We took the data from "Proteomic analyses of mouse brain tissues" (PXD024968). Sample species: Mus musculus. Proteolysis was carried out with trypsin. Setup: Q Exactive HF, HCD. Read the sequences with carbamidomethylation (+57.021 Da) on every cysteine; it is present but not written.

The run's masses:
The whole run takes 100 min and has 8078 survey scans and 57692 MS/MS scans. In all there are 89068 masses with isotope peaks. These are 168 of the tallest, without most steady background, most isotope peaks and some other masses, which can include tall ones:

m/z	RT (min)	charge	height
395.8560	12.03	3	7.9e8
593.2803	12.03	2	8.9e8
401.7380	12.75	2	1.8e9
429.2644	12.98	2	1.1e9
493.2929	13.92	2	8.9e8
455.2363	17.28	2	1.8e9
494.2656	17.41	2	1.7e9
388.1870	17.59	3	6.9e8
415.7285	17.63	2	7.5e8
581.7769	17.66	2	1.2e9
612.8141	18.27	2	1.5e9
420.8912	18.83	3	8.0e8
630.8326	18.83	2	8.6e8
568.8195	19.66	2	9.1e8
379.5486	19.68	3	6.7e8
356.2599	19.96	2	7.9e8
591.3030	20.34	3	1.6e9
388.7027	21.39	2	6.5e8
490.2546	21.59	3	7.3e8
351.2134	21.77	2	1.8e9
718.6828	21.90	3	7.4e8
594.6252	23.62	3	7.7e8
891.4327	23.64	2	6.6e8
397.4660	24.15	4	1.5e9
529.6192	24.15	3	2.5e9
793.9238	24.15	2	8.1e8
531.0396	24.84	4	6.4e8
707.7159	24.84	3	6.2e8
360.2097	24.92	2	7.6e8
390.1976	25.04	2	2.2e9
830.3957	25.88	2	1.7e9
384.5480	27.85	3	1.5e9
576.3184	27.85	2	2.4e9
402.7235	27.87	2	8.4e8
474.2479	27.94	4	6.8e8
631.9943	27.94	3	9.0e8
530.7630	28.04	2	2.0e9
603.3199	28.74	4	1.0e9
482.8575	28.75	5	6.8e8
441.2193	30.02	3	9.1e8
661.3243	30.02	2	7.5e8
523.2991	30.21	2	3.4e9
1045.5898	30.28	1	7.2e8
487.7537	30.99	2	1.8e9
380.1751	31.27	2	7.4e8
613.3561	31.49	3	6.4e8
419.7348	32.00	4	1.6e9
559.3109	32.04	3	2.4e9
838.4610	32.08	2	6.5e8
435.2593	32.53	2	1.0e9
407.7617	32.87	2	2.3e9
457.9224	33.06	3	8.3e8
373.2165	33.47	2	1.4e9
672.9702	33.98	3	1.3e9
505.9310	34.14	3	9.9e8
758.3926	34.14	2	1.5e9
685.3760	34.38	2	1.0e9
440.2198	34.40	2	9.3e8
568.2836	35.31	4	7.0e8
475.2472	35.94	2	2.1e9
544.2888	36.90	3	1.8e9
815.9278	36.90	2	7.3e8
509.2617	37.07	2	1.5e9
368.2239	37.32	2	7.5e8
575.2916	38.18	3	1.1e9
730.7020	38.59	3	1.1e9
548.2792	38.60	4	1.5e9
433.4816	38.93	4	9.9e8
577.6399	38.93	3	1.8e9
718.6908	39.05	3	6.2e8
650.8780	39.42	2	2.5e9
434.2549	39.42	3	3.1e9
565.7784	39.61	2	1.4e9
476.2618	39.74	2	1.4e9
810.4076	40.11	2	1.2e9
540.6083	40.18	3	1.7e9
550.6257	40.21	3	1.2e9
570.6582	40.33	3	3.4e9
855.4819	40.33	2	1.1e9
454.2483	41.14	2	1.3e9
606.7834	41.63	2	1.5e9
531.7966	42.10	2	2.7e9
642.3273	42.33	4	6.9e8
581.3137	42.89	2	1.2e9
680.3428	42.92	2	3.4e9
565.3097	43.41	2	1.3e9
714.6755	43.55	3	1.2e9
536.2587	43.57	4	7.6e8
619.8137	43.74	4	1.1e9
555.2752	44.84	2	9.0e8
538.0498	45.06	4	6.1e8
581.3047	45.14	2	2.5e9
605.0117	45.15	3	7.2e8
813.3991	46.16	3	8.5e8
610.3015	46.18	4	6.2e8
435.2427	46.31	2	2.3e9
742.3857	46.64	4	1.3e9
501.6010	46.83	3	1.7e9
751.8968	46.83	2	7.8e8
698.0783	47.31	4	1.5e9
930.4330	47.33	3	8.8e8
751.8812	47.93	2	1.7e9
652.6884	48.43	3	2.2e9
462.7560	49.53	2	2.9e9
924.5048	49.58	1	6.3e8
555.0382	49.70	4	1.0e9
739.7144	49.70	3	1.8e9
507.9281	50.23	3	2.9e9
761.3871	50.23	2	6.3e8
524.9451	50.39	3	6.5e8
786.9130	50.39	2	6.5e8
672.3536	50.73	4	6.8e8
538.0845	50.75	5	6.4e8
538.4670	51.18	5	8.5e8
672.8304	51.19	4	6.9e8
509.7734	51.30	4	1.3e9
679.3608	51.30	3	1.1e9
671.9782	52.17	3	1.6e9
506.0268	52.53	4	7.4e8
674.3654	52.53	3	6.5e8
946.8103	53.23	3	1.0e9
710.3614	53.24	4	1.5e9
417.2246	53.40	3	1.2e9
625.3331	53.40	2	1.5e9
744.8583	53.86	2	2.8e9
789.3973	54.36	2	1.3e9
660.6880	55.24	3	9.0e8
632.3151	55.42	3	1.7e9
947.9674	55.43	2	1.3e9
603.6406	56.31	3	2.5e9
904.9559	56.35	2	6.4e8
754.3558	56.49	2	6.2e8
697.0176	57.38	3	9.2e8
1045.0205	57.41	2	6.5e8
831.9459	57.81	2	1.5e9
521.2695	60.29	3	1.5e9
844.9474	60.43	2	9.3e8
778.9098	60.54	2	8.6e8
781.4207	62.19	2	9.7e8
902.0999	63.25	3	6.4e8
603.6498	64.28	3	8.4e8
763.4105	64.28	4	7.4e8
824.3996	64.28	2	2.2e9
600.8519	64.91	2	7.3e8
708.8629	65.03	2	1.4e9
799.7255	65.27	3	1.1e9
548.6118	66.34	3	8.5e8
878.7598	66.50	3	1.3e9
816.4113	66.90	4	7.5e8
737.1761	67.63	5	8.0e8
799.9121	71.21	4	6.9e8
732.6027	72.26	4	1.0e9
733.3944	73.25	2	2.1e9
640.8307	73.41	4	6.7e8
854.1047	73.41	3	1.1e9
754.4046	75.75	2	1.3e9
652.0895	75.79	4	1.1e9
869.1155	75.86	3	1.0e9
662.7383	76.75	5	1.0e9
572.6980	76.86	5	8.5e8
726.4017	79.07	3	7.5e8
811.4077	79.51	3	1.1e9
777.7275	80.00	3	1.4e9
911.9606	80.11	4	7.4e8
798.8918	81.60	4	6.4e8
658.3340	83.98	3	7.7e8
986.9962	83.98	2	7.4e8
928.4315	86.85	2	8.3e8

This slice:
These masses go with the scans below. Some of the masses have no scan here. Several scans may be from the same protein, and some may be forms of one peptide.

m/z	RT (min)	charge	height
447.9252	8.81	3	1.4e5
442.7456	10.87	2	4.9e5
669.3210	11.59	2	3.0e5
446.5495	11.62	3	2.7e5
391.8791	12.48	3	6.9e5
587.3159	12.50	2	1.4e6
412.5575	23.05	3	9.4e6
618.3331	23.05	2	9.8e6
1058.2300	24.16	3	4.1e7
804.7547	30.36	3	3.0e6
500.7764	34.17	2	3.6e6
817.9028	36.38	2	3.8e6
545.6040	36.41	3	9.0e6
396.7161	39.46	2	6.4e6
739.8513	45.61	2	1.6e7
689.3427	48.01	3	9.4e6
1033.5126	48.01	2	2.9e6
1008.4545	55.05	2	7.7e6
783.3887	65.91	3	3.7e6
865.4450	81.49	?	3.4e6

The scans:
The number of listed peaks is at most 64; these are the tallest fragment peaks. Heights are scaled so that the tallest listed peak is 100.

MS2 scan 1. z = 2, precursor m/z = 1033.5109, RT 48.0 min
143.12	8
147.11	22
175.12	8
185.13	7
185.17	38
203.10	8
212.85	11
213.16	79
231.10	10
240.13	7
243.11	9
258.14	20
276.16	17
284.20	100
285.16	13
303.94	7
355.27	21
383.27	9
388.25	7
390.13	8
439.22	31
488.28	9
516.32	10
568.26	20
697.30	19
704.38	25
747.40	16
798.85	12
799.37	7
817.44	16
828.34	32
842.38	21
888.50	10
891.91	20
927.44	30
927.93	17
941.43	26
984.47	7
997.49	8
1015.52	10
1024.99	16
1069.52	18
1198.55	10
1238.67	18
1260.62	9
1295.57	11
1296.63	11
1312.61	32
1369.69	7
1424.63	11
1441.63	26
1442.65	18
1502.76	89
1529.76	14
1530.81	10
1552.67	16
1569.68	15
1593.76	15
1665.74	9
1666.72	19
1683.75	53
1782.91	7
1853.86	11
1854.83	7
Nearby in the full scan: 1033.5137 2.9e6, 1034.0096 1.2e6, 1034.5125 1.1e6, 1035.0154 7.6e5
Putative peptide: VLAVNQENEKLMEEYEK
Posterior probability: 0.99
Could also be: none found
Source protein: Alpha-actinin-3 (Actn3, O88990)
Peaks accounted for: y1 147.11; y2 276.16; y3 439.22; y4 568.26; y5 697.30; y6 828.34; y7 941.43; y8 1069.52; y9 1198.55; y10 1312.61; y11 1441.63; y12 1569.68; y13 1683.75; y13^2+ 842.38; y14^2+ 891.91; y15 1853.86; y15^2+ 927.44; b2 213.16; b3 284.20; b4 383.27; b9 997.49; b11 1238.67; b12 1369.69; y2-H2O 258.14; y10-NH3 1295.57; y11-NH3 1424.63; y12-NH3 1552.67; y13-H2O 1665.74; y13-NH3 1666.72; a2 185.17; a4 355.27; prec-NH3^2+ 1024.99; int. LA 185.13; int. NQ 243.11; int. AVN 285.16

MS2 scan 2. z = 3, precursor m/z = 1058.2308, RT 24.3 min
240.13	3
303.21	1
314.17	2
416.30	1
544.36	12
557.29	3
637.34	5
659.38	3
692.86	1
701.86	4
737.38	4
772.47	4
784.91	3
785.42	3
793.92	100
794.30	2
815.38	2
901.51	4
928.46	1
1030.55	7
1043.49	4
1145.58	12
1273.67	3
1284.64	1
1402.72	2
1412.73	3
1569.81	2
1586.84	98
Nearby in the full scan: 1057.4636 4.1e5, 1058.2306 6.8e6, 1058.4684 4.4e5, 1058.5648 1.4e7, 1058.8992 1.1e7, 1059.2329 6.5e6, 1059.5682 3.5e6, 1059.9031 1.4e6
Putative peptide: no peptide assigned

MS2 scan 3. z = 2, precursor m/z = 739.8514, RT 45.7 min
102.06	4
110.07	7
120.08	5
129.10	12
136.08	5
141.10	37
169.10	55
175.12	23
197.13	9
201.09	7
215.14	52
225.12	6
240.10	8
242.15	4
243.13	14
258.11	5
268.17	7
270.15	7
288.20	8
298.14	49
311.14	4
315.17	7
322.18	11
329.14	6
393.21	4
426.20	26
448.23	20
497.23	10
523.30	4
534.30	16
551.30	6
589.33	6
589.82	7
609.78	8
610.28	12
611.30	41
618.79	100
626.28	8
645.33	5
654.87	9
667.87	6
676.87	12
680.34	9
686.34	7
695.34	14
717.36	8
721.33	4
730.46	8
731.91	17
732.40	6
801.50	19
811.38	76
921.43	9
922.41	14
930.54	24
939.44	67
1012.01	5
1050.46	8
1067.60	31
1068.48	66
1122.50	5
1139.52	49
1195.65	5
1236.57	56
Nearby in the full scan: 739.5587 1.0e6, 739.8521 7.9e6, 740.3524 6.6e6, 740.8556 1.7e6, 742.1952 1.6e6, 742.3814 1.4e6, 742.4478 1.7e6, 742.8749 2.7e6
Putative peptide: ELPAEQAEYCIR
Posterior probability: 0.99
Could also be: none found
Source protein: Alpha-actinin-3 (Actn3, O88990)
Peaks accounted for: y1 175.12; y2 288.20; y3 448.23; y4 611.30; y6 811.38; y7 939.44; y8 1068.48; y9 1139.52; y10 1236.57; y10^2+ 618.79; b2 243.13; y7-H2O 921.43; y7-NH3 922.41; y10-H2O^2+ 609.78; y10-NH3^2+ 610.28; b2-H2O 225.12; b3-H2O 322.18; b4-H2O 393.21; a1 102.06; a2 215.14; int. PA-CO 141.10; int. PA 169.10; int. AE 201.09; int. EQ-H2O 240.10; int. EQ 258.11; int. PAE 298.14; int. AEQ-H2O 311.14; int. AEQ 329.14; int. PAEQ 426.20; int. PAEQA 497.23; int. PAEQAE 626.28; imm. Y 136.08

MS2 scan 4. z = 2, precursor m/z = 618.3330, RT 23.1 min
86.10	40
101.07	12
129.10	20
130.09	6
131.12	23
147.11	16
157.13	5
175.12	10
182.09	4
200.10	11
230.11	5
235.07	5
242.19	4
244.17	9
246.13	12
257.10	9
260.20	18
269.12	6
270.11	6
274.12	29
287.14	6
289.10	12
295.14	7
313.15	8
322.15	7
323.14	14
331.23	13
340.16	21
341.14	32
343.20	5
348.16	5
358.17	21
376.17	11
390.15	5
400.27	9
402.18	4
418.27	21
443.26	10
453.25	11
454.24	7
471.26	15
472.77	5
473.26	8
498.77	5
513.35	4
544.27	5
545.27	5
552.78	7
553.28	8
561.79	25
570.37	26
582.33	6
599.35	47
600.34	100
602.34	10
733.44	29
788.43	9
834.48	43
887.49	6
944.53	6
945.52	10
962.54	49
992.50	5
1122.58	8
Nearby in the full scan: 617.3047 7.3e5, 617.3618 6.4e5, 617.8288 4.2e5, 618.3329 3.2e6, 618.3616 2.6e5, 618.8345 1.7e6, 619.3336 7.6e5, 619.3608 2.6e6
Putative peptide: ICQTYGLRPK
Posterior probability: 0.99
Could also be: none found
Source protein: Alpha-actinin-3 (Actn3, O88990)
Peaks accounted for: y1 147.11; y2 244.17; y3 400.27; y4 513.35; y5 570.37; y6 733.44; y7 834.48; y8 962.54; y9 1122.58; y9^2+ 561.79; b2 274.12; b3 402.18; b8 992.50; y1-H2O 129.10; y1-NH3 130.09; y8-H2O 944.53; y8-NH3 945.52; y8-H2O^2+ 472.77; y8-NH3^2+ 473.26; y9-H2O^2+ 552.78; y9-NH3^2+ 553.28; a2 246.13; int. CQT 390.15; imm. L/I 86.10; imm. Q 101.07

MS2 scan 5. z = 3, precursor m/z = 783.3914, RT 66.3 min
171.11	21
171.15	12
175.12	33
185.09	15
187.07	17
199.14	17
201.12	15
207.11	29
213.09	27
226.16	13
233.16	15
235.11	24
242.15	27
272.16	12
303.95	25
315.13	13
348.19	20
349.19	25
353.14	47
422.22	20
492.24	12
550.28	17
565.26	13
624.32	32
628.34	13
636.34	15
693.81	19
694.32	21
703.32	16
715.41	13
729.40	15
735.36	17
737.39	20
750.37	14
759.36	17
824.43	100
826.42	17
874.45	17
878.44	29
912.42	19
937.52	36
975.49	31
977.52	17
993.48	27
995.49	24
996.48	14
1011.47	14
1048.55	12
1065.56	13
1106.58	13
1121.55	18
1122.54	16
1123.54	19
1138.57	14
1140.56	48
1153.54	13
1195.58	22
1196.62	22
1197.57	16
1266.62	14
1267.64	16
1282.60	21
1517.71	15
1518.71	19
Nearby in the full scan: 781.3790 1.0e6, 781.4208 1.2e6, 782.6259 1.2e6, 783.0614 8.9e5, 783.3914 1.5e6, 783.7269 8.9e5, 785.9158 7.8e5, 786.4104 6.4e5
Putative peptide: AVTGYKDPYTGEQISLFQAMK selected as M+1
Posterior probability: 0.85
Could also be: none found
Source protein: Plectin (Plec, Q9QXS1)
Peaks accounted for: y3 349.19; y5 624.32; y6 737.39; y7 824.43; y8 937.52; y9 1065.56; y20^2+ 1138.57; b2 171.11; b3 272.16; b5 492.24; b7 735.36; b9 995.49; b11 1153.54; b12 1282.60; y9-NH3 1048.55; int. GEQ 315.13; int. SLF 348.19

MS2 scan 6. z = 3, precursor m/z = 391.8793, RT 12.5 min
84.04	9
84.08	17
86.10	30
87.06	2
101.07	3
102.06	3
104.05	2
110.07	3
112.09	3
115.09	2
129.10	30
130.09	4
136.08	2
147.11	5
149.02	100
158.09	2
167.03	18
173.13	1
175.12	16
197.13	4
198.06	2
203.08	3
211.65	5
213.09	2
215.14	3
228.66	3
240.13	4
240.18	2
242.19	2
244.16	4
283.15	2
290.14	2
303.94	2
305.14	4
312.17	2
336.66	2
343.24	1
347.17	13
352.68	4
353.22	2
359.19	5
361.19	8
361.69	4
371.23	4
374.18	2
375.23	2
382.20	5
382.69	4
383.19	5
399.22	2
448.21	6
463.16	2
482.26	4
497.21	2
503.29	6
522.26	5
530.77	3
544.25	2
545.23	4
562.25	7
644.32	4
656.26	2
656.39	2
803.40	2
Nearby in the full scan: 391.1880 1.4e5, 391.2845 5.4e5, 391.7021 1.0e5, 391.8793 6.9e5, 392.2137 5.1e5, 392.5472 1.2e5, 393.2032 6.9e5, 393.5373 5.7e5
Putative peptide: IKEIQNTGDR
Posterior probability: 0.99
Could also be: none found
Source protein: Plectin (Plec, Q9QXS1)
Peaks accounted for: y1 175.12; y2 290.14; y3 347.17; y4 448.21; y5 562.25; y7 803.40; y9^2+ 530.77; b2 242.19; b3 371.23; y1-NH3 158.09; y5-H2O 544.25; y5-NH3 545.23; y6-H2O^2+ 336.66; y9-NH3^2+ 522.26; b3-H2O 353.22; a3 343.24; imm. E-H2O 84.04; imm. K-NH3 84.08; imm. L/I 86.10; imm. N 87.06; imm. Q 101.07; imm. E 102.06; imm. R-NH3 112.09

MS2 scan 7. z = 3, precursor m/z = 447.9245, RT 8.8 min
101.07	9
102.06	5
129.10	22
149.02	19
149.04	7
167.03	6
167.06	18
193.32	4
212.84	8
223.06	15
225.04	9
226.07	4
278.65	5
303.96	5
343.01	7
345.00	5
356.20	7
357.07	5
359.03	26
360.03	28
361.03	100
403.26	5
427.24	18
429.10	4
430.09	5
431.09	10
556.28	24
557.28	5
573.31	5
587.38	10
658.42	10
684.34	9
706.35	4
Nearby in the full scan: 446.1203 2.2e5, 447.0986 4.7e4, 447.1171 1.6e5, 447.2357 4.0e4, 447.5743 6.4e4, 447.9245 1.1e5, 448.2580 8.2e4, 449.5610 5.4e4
Putative peptide: RAQAEQAALKQK
Posterior probability: 0.99
Could also be: none found
Source protein: Plectin (Plec, Q9QXS1)
Peaks accounted for: y3 403.26; y5 587.38; y6 658.42; b3 356.20; b4 427.24; b5 556.28; b5^2+ 278.65; b6 684.34; y1-H2O 129.10; imm. Q 101.07; imm. E 102.06

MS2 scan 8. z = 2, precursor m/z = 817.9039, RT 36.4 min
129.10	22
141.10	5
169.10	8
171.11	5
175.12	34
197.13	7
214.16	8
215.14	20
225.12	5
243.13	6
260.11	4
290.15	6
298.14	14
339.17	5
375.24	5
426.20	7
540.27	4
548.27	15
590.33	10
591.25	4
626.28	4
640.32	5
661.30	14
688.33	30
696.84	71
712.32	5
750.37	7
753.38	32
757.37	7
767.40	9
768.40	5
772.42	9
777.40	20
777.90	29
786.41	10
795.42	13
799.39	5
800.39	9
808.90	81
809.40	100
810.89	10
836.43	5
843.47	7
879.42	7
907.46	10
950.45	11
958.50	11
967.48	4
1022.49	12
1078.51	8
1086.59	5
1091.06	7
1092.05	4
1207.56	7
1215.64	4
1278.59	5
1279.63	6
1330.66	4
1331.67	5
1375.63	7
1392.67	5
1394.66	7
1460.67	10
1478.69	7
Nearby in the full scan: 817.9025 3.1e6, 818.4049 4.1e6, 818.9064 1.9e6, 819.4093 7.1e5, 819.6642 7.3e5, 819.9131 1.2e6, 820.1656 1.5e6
Compared with scan 3, the neutral mass is about 156.11 Da heavier. Shared peaks include scan 3's b2 and y1. Shifted by that mass, divided by the ion's charge: scan 3's y4 to 767.40 (y5 here), y6 to 967.48 (y7 here), y10 to 1392.67 (y11 here), y10^2+ to 696.84 (y11^2+ here).
Putative peptide: ELPAEQAEYCIRR
Posterior probability: 0.99
Could also be: none found
Source protein: Alpha-actinin-3 (Actn3, O88990)
Peaks accounted for: y1 175.12; y5 767.40; y7 967.48; y8^2+ 548.27; y11 1392.67; y11^2+ 696.84; y12^2+ 753.38; b2 243.13; b5 540.27; b12 1460.67; y5-NH3 750.37; y6-NH3 879.42; y7-NH3 950.45; y8-NH3 1078.51; y9-NH3 1207.56; y10-NH3 1278.59; y11-NH3 1375.63; y11-NH3^2+ 688.33; b2-H2O 225.12; a2 215.14; prec-H2O^2+ 808.90; prec-NH3^2+ 809.40; int. PA-CO 141.10; int. PA 169.10; int. PAE 298.14; int. PAEQ 426.20; int. PAEQAE 626.28
Probable second peptide in the scan: QLDEKDAM(ox)VSQLSR [z=2] - y3 375.24; y5 590.33; y7 836.43; y8 907.46; y9 1022.49; y11 1279.63; y12 1394.66

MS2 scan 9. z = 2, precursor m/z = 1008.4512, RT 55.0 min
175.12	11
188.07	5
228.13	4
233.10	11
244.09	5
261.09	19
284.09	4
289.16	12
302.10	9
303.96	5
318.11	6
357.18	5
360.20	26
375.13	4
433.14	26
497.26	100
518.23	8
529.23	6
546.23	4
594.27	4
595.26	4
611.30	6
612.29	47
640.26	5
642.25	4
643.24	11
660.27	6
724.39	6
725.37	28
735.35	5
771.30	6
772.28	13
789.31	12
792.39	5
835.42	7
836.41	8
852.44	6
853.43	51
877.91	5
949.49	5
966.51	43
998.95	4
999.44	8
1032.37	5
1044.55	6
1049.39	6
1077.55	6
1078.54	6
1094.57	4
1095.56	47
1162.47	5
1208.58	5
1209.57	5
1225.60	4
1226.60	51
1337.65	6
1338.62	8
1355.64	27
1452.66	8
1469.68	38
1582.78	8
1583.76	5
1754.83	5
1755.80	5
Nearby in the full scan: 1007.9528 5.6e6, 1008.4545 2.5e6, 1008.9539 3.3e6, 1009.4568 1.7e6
Putative peptide: MEGDLNEM(ox)EIQLSQANR with a sodium ion in place of a proton (+21.982 Da) (unlocalised)
Posterior probability: 0.90
Could also be: none found
Source protein: Myosin-6 (Myh6, Q02566)
Peaks accounted for: y1 175.12; y2 289.16; y3 360.20; y13 1583.76; y15 1755.80; b2 261.09; b3 318.11; b4 433.14; b5 546.23; b6 660.27; b7 789.31; y10-H2O 1209.57; y11-H2O 1338.62; y12-H2O 1452.66; b6-H2O 642.25; b6-NH3 643.24; b7-H2O 771.30; b7-NH3 772.28; a2 233.10; a5 518.23; prec-H2O^2+ 999.44; int. EGD-H2O 284.09; int. EGD 302.10; int. LNE 357.18

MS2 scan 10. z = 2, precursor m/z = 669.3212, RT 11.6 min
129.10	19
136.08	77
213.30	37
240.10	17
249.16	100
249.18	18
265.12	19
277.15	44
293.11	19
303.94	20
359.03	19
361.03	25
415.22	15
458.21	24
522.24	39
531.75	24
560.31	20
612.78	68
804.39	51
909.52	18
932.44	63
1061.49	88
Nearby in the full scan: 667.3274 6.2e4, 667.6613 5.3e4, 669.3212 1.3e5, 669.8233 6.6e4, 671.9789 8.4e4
Putative peptide: IYEQDEEKQR
Posterior probability: 0.99
Could also be: none found
Source protein: Glyoxalase domain-containing protein 4 (Glod4, Q9CPV4)
Peaks accounted for: y4 560.31; y6 804.39; y7 932.44; y8 1061.49; y9^2+ 612.78; b2 277.15; y7-NH3^2+ 458.21; y8-H2O^2+ 522.24; a2 249.16; int. YE-CO 265.12; int. YE 293.11; imm. Y 136.08

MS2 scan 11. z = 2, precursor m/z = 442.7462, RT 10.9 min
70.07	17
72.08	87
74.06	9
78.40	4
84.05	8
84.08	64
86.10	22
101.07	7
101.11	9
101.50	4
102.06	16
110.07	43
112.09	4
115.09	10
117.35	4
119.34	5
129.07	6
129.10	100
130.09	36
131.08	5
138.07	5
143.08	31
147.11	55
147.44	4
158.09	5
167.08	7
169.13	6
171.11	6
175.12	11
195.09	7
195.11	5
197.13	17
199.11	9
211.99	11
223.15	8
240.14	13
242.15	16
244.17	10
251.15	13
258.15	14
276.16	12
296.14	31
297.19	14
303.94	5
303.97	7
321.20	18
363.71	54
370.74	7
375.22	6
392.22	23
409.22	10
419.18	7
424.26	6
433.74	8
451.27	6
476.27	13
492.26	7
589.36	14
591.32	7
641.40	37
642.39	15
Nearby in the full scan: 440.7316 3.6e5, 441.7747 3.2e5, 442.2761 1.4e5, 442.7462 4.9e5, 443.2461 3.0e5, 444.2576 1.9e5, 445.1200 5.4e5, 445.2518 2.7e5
Putative peptide: TGHITVEK
Posterior probability: 0.99
Could also be: none found
Source protein: Plectin (Plec, Q9QXS1)
Peaks accounted for: y1 147.11; y2 276.16; y3 375.22; y4 476.27; y5 589.36; y6^2+ 363.71; y7^2+ 392.22; b3 296.14; b4 409.22; y1-H2O 129.10; y1-NH3 130.09; y2-H2O 258.15; b5-H2O 492.26; b6-H2O 591.32; a1 74.06; a2 131.08; prec-H2O^2+ 433.74; int. GH 195.09; int. HI-CO 223.15; int. HI 251.15; int. HITV 451.27; imm. V 72.08; imm. E-H2O 84.05; imm. K-NH3 84.08; imm. L/I 86.10; imm. K 101.11; imm. E 102.06; imm. H 110.07

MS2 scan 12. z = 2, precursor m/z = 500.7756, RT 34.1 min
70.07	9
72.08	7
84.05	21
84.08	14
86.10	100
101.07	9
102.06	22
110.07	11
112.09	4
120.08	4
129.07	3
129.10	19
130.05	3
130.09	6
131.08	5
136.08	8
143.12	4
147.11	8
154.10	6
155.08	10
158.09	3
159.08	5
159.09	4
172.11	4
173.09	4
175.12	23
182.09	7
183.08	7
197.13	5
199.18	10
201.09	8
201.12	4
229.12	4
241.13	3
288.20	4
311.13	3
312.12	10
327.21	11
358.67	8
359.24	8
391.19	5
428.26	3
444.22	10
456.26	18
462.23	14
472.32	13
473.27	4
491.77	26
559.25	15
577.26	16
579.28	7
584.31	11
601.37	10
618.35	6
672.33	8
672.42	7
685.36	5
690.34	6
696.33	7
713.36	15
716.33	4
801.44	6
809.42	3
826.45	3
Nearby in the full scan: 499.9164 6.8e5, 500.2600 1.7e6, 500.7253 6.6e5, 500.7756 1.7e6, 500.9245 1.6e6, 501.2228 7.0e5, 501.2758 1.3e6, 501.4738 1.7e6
Putative peptide: QAEAELALR
Posterior probability: 0.99
Could also be: none found
Source protein: Plectin (Plec, Q9QXS1)
Peaks accounted for: y1 175.12; y2 288.20; y3 359.24; y4 472.32; y5 601.37; y7 801.44; y1-NH3 158.09; b2-H2O 182.09; b2-NH3 183.08; b3-H2O 311.13; b3-NH3 312.12; a1 101.07; a2 172.11; prec-H2O^2+ 491.77; int. AE-CO 173.09; int. AE 201.09; imm. E-H2O 84.05; imm. L/I 86.10; imm. E 102.06; imm. R-NH3 112.09

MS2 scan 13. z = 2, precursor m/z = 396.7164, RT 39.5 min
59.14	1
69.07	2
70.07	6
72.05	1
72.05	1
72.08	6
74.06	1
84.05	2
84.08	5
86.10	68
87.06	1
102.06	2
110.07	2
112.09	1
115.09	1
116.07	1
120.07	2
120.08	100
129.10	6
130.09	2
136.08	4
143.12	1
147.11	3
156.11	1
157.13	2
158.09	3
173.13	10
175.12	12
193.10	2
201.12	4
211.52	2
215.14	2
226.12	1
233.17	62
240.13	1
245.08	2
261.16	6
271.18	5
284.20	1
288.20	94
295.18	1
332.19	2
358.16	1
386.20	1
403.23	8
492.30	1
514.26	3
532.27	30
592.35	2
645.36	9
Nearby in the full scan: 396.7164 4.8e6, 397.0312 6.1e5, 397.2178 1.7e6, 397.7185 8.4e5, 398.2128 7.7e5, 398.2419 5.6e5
Putative peptide: FLSSPNK
Posterior probability: 0.60
Could also be: LFEAQGK, 0.10
The evidence is split between these peptides.
Source protein: Potassium voltage-gated channel subfamily B member 2 (Kcnb2, A6H8H5), if the peptide is right
Fragments explained for the leading candidate: y1 147.11; y6 645.36; b2 261.16; b5 532.27; y1-H2O 129.10; y1-NH3 130.09; b5-H2O 514.26; a2 233.17; int. LS-CO 173.13; int. LS 201.12; imm. P 70.07; imm. K-NH3 84.08; imm. L/I 86.10; imm. N 87.06; imm. F 120.08

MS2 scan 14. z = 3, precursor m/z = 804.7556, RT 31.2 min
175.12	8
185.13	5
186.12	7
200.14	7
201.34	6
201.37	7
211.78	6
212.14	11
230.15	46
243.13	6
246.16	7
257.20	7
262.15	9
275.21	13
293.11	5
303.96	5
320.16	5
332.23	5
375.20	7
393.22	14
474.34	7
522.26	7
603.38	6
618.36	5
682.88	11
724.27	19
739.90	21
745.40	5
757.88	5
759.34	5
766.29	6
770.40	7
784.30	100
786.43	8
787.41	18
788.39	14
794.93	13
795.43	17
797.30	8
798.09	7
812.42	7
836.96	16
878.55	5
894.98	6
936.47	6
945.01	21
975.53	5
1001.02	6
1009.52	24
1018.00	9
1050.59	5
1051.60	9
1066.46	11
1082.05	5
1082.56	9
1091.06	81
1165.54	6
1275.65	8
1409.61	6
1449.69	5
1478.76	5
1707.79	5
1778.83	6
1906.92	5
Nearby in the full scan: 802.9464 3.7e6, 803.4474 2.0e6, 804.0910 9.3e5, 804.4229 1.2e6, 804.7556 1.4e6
Putative peptide: no reliable match

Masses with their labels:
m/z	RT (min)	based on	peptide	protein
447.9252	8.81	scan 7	RAQAEQAALKQK	Plec
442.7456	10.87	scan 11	TGHITVEK	Plec
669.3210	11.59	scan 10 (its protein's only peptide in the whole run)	IYEQDEEKQR	Glod4 (rests on one peptide)
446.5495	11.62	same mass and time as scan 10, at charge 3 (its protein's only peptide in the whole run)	IYEQDEEKQR	Glod4 (rests on one peptide)
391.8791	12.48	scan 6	IKEIQNTGDR	Plec
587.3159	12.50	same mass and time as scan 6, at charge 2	IKEIQNTGDR	Plec
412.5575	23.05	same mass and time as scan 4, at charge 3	ICQTYGLRPK	Actn3
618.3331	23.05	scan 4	ICQTYGLRPK	Actn3
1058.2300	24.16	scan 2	unknown	-
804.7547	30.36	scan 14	unknown	-
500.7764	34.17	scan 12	QAEAELALR	Plec
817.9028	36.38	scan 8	ELPAEQAEYCIRR	Actn3
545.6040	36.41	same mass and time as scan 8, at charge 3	ELPAEQAEYCIRR	Actn3
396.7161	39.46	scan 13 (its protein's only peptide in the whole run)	FLSSPNK (uncertain)	Kcnb2, if the peptide is right (rests on one peptide)
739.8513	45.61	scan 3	ELPAEQAEYCIR	Actn3
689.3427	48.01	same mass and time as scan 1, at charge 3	VLAVNQENEKLMEEYEK	Actn3
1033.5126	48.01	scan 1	VLAVNQENEKLMEEYEK	Actn3
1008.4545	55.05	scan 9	MEGDLNEM(ox)EIQLSQANR with a sodium ion in place of a proton (+21.982 Da); the site is not settled	Myh6
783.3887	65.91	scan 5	AVTGYKDPYTGEQISLFQAMK selected as M+1	Plec
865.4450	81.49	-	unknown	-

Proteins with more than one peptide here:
- Scans 1, 3, 4 and 8: 4 peptides of Alpha-actinin-3 (Actn3, O88990). These scans cover residues 278-294, 591-600 and 859-871 of its 900 residues.
- Scans 5, 6, 7, 11 and 12: 5 peptides of Plectin (Plec, Q9QXS1). These scans cover residues 817-826, 1657-1665, 2294-2305, 2917-2937 and 3091-3098 of its 4691 residues.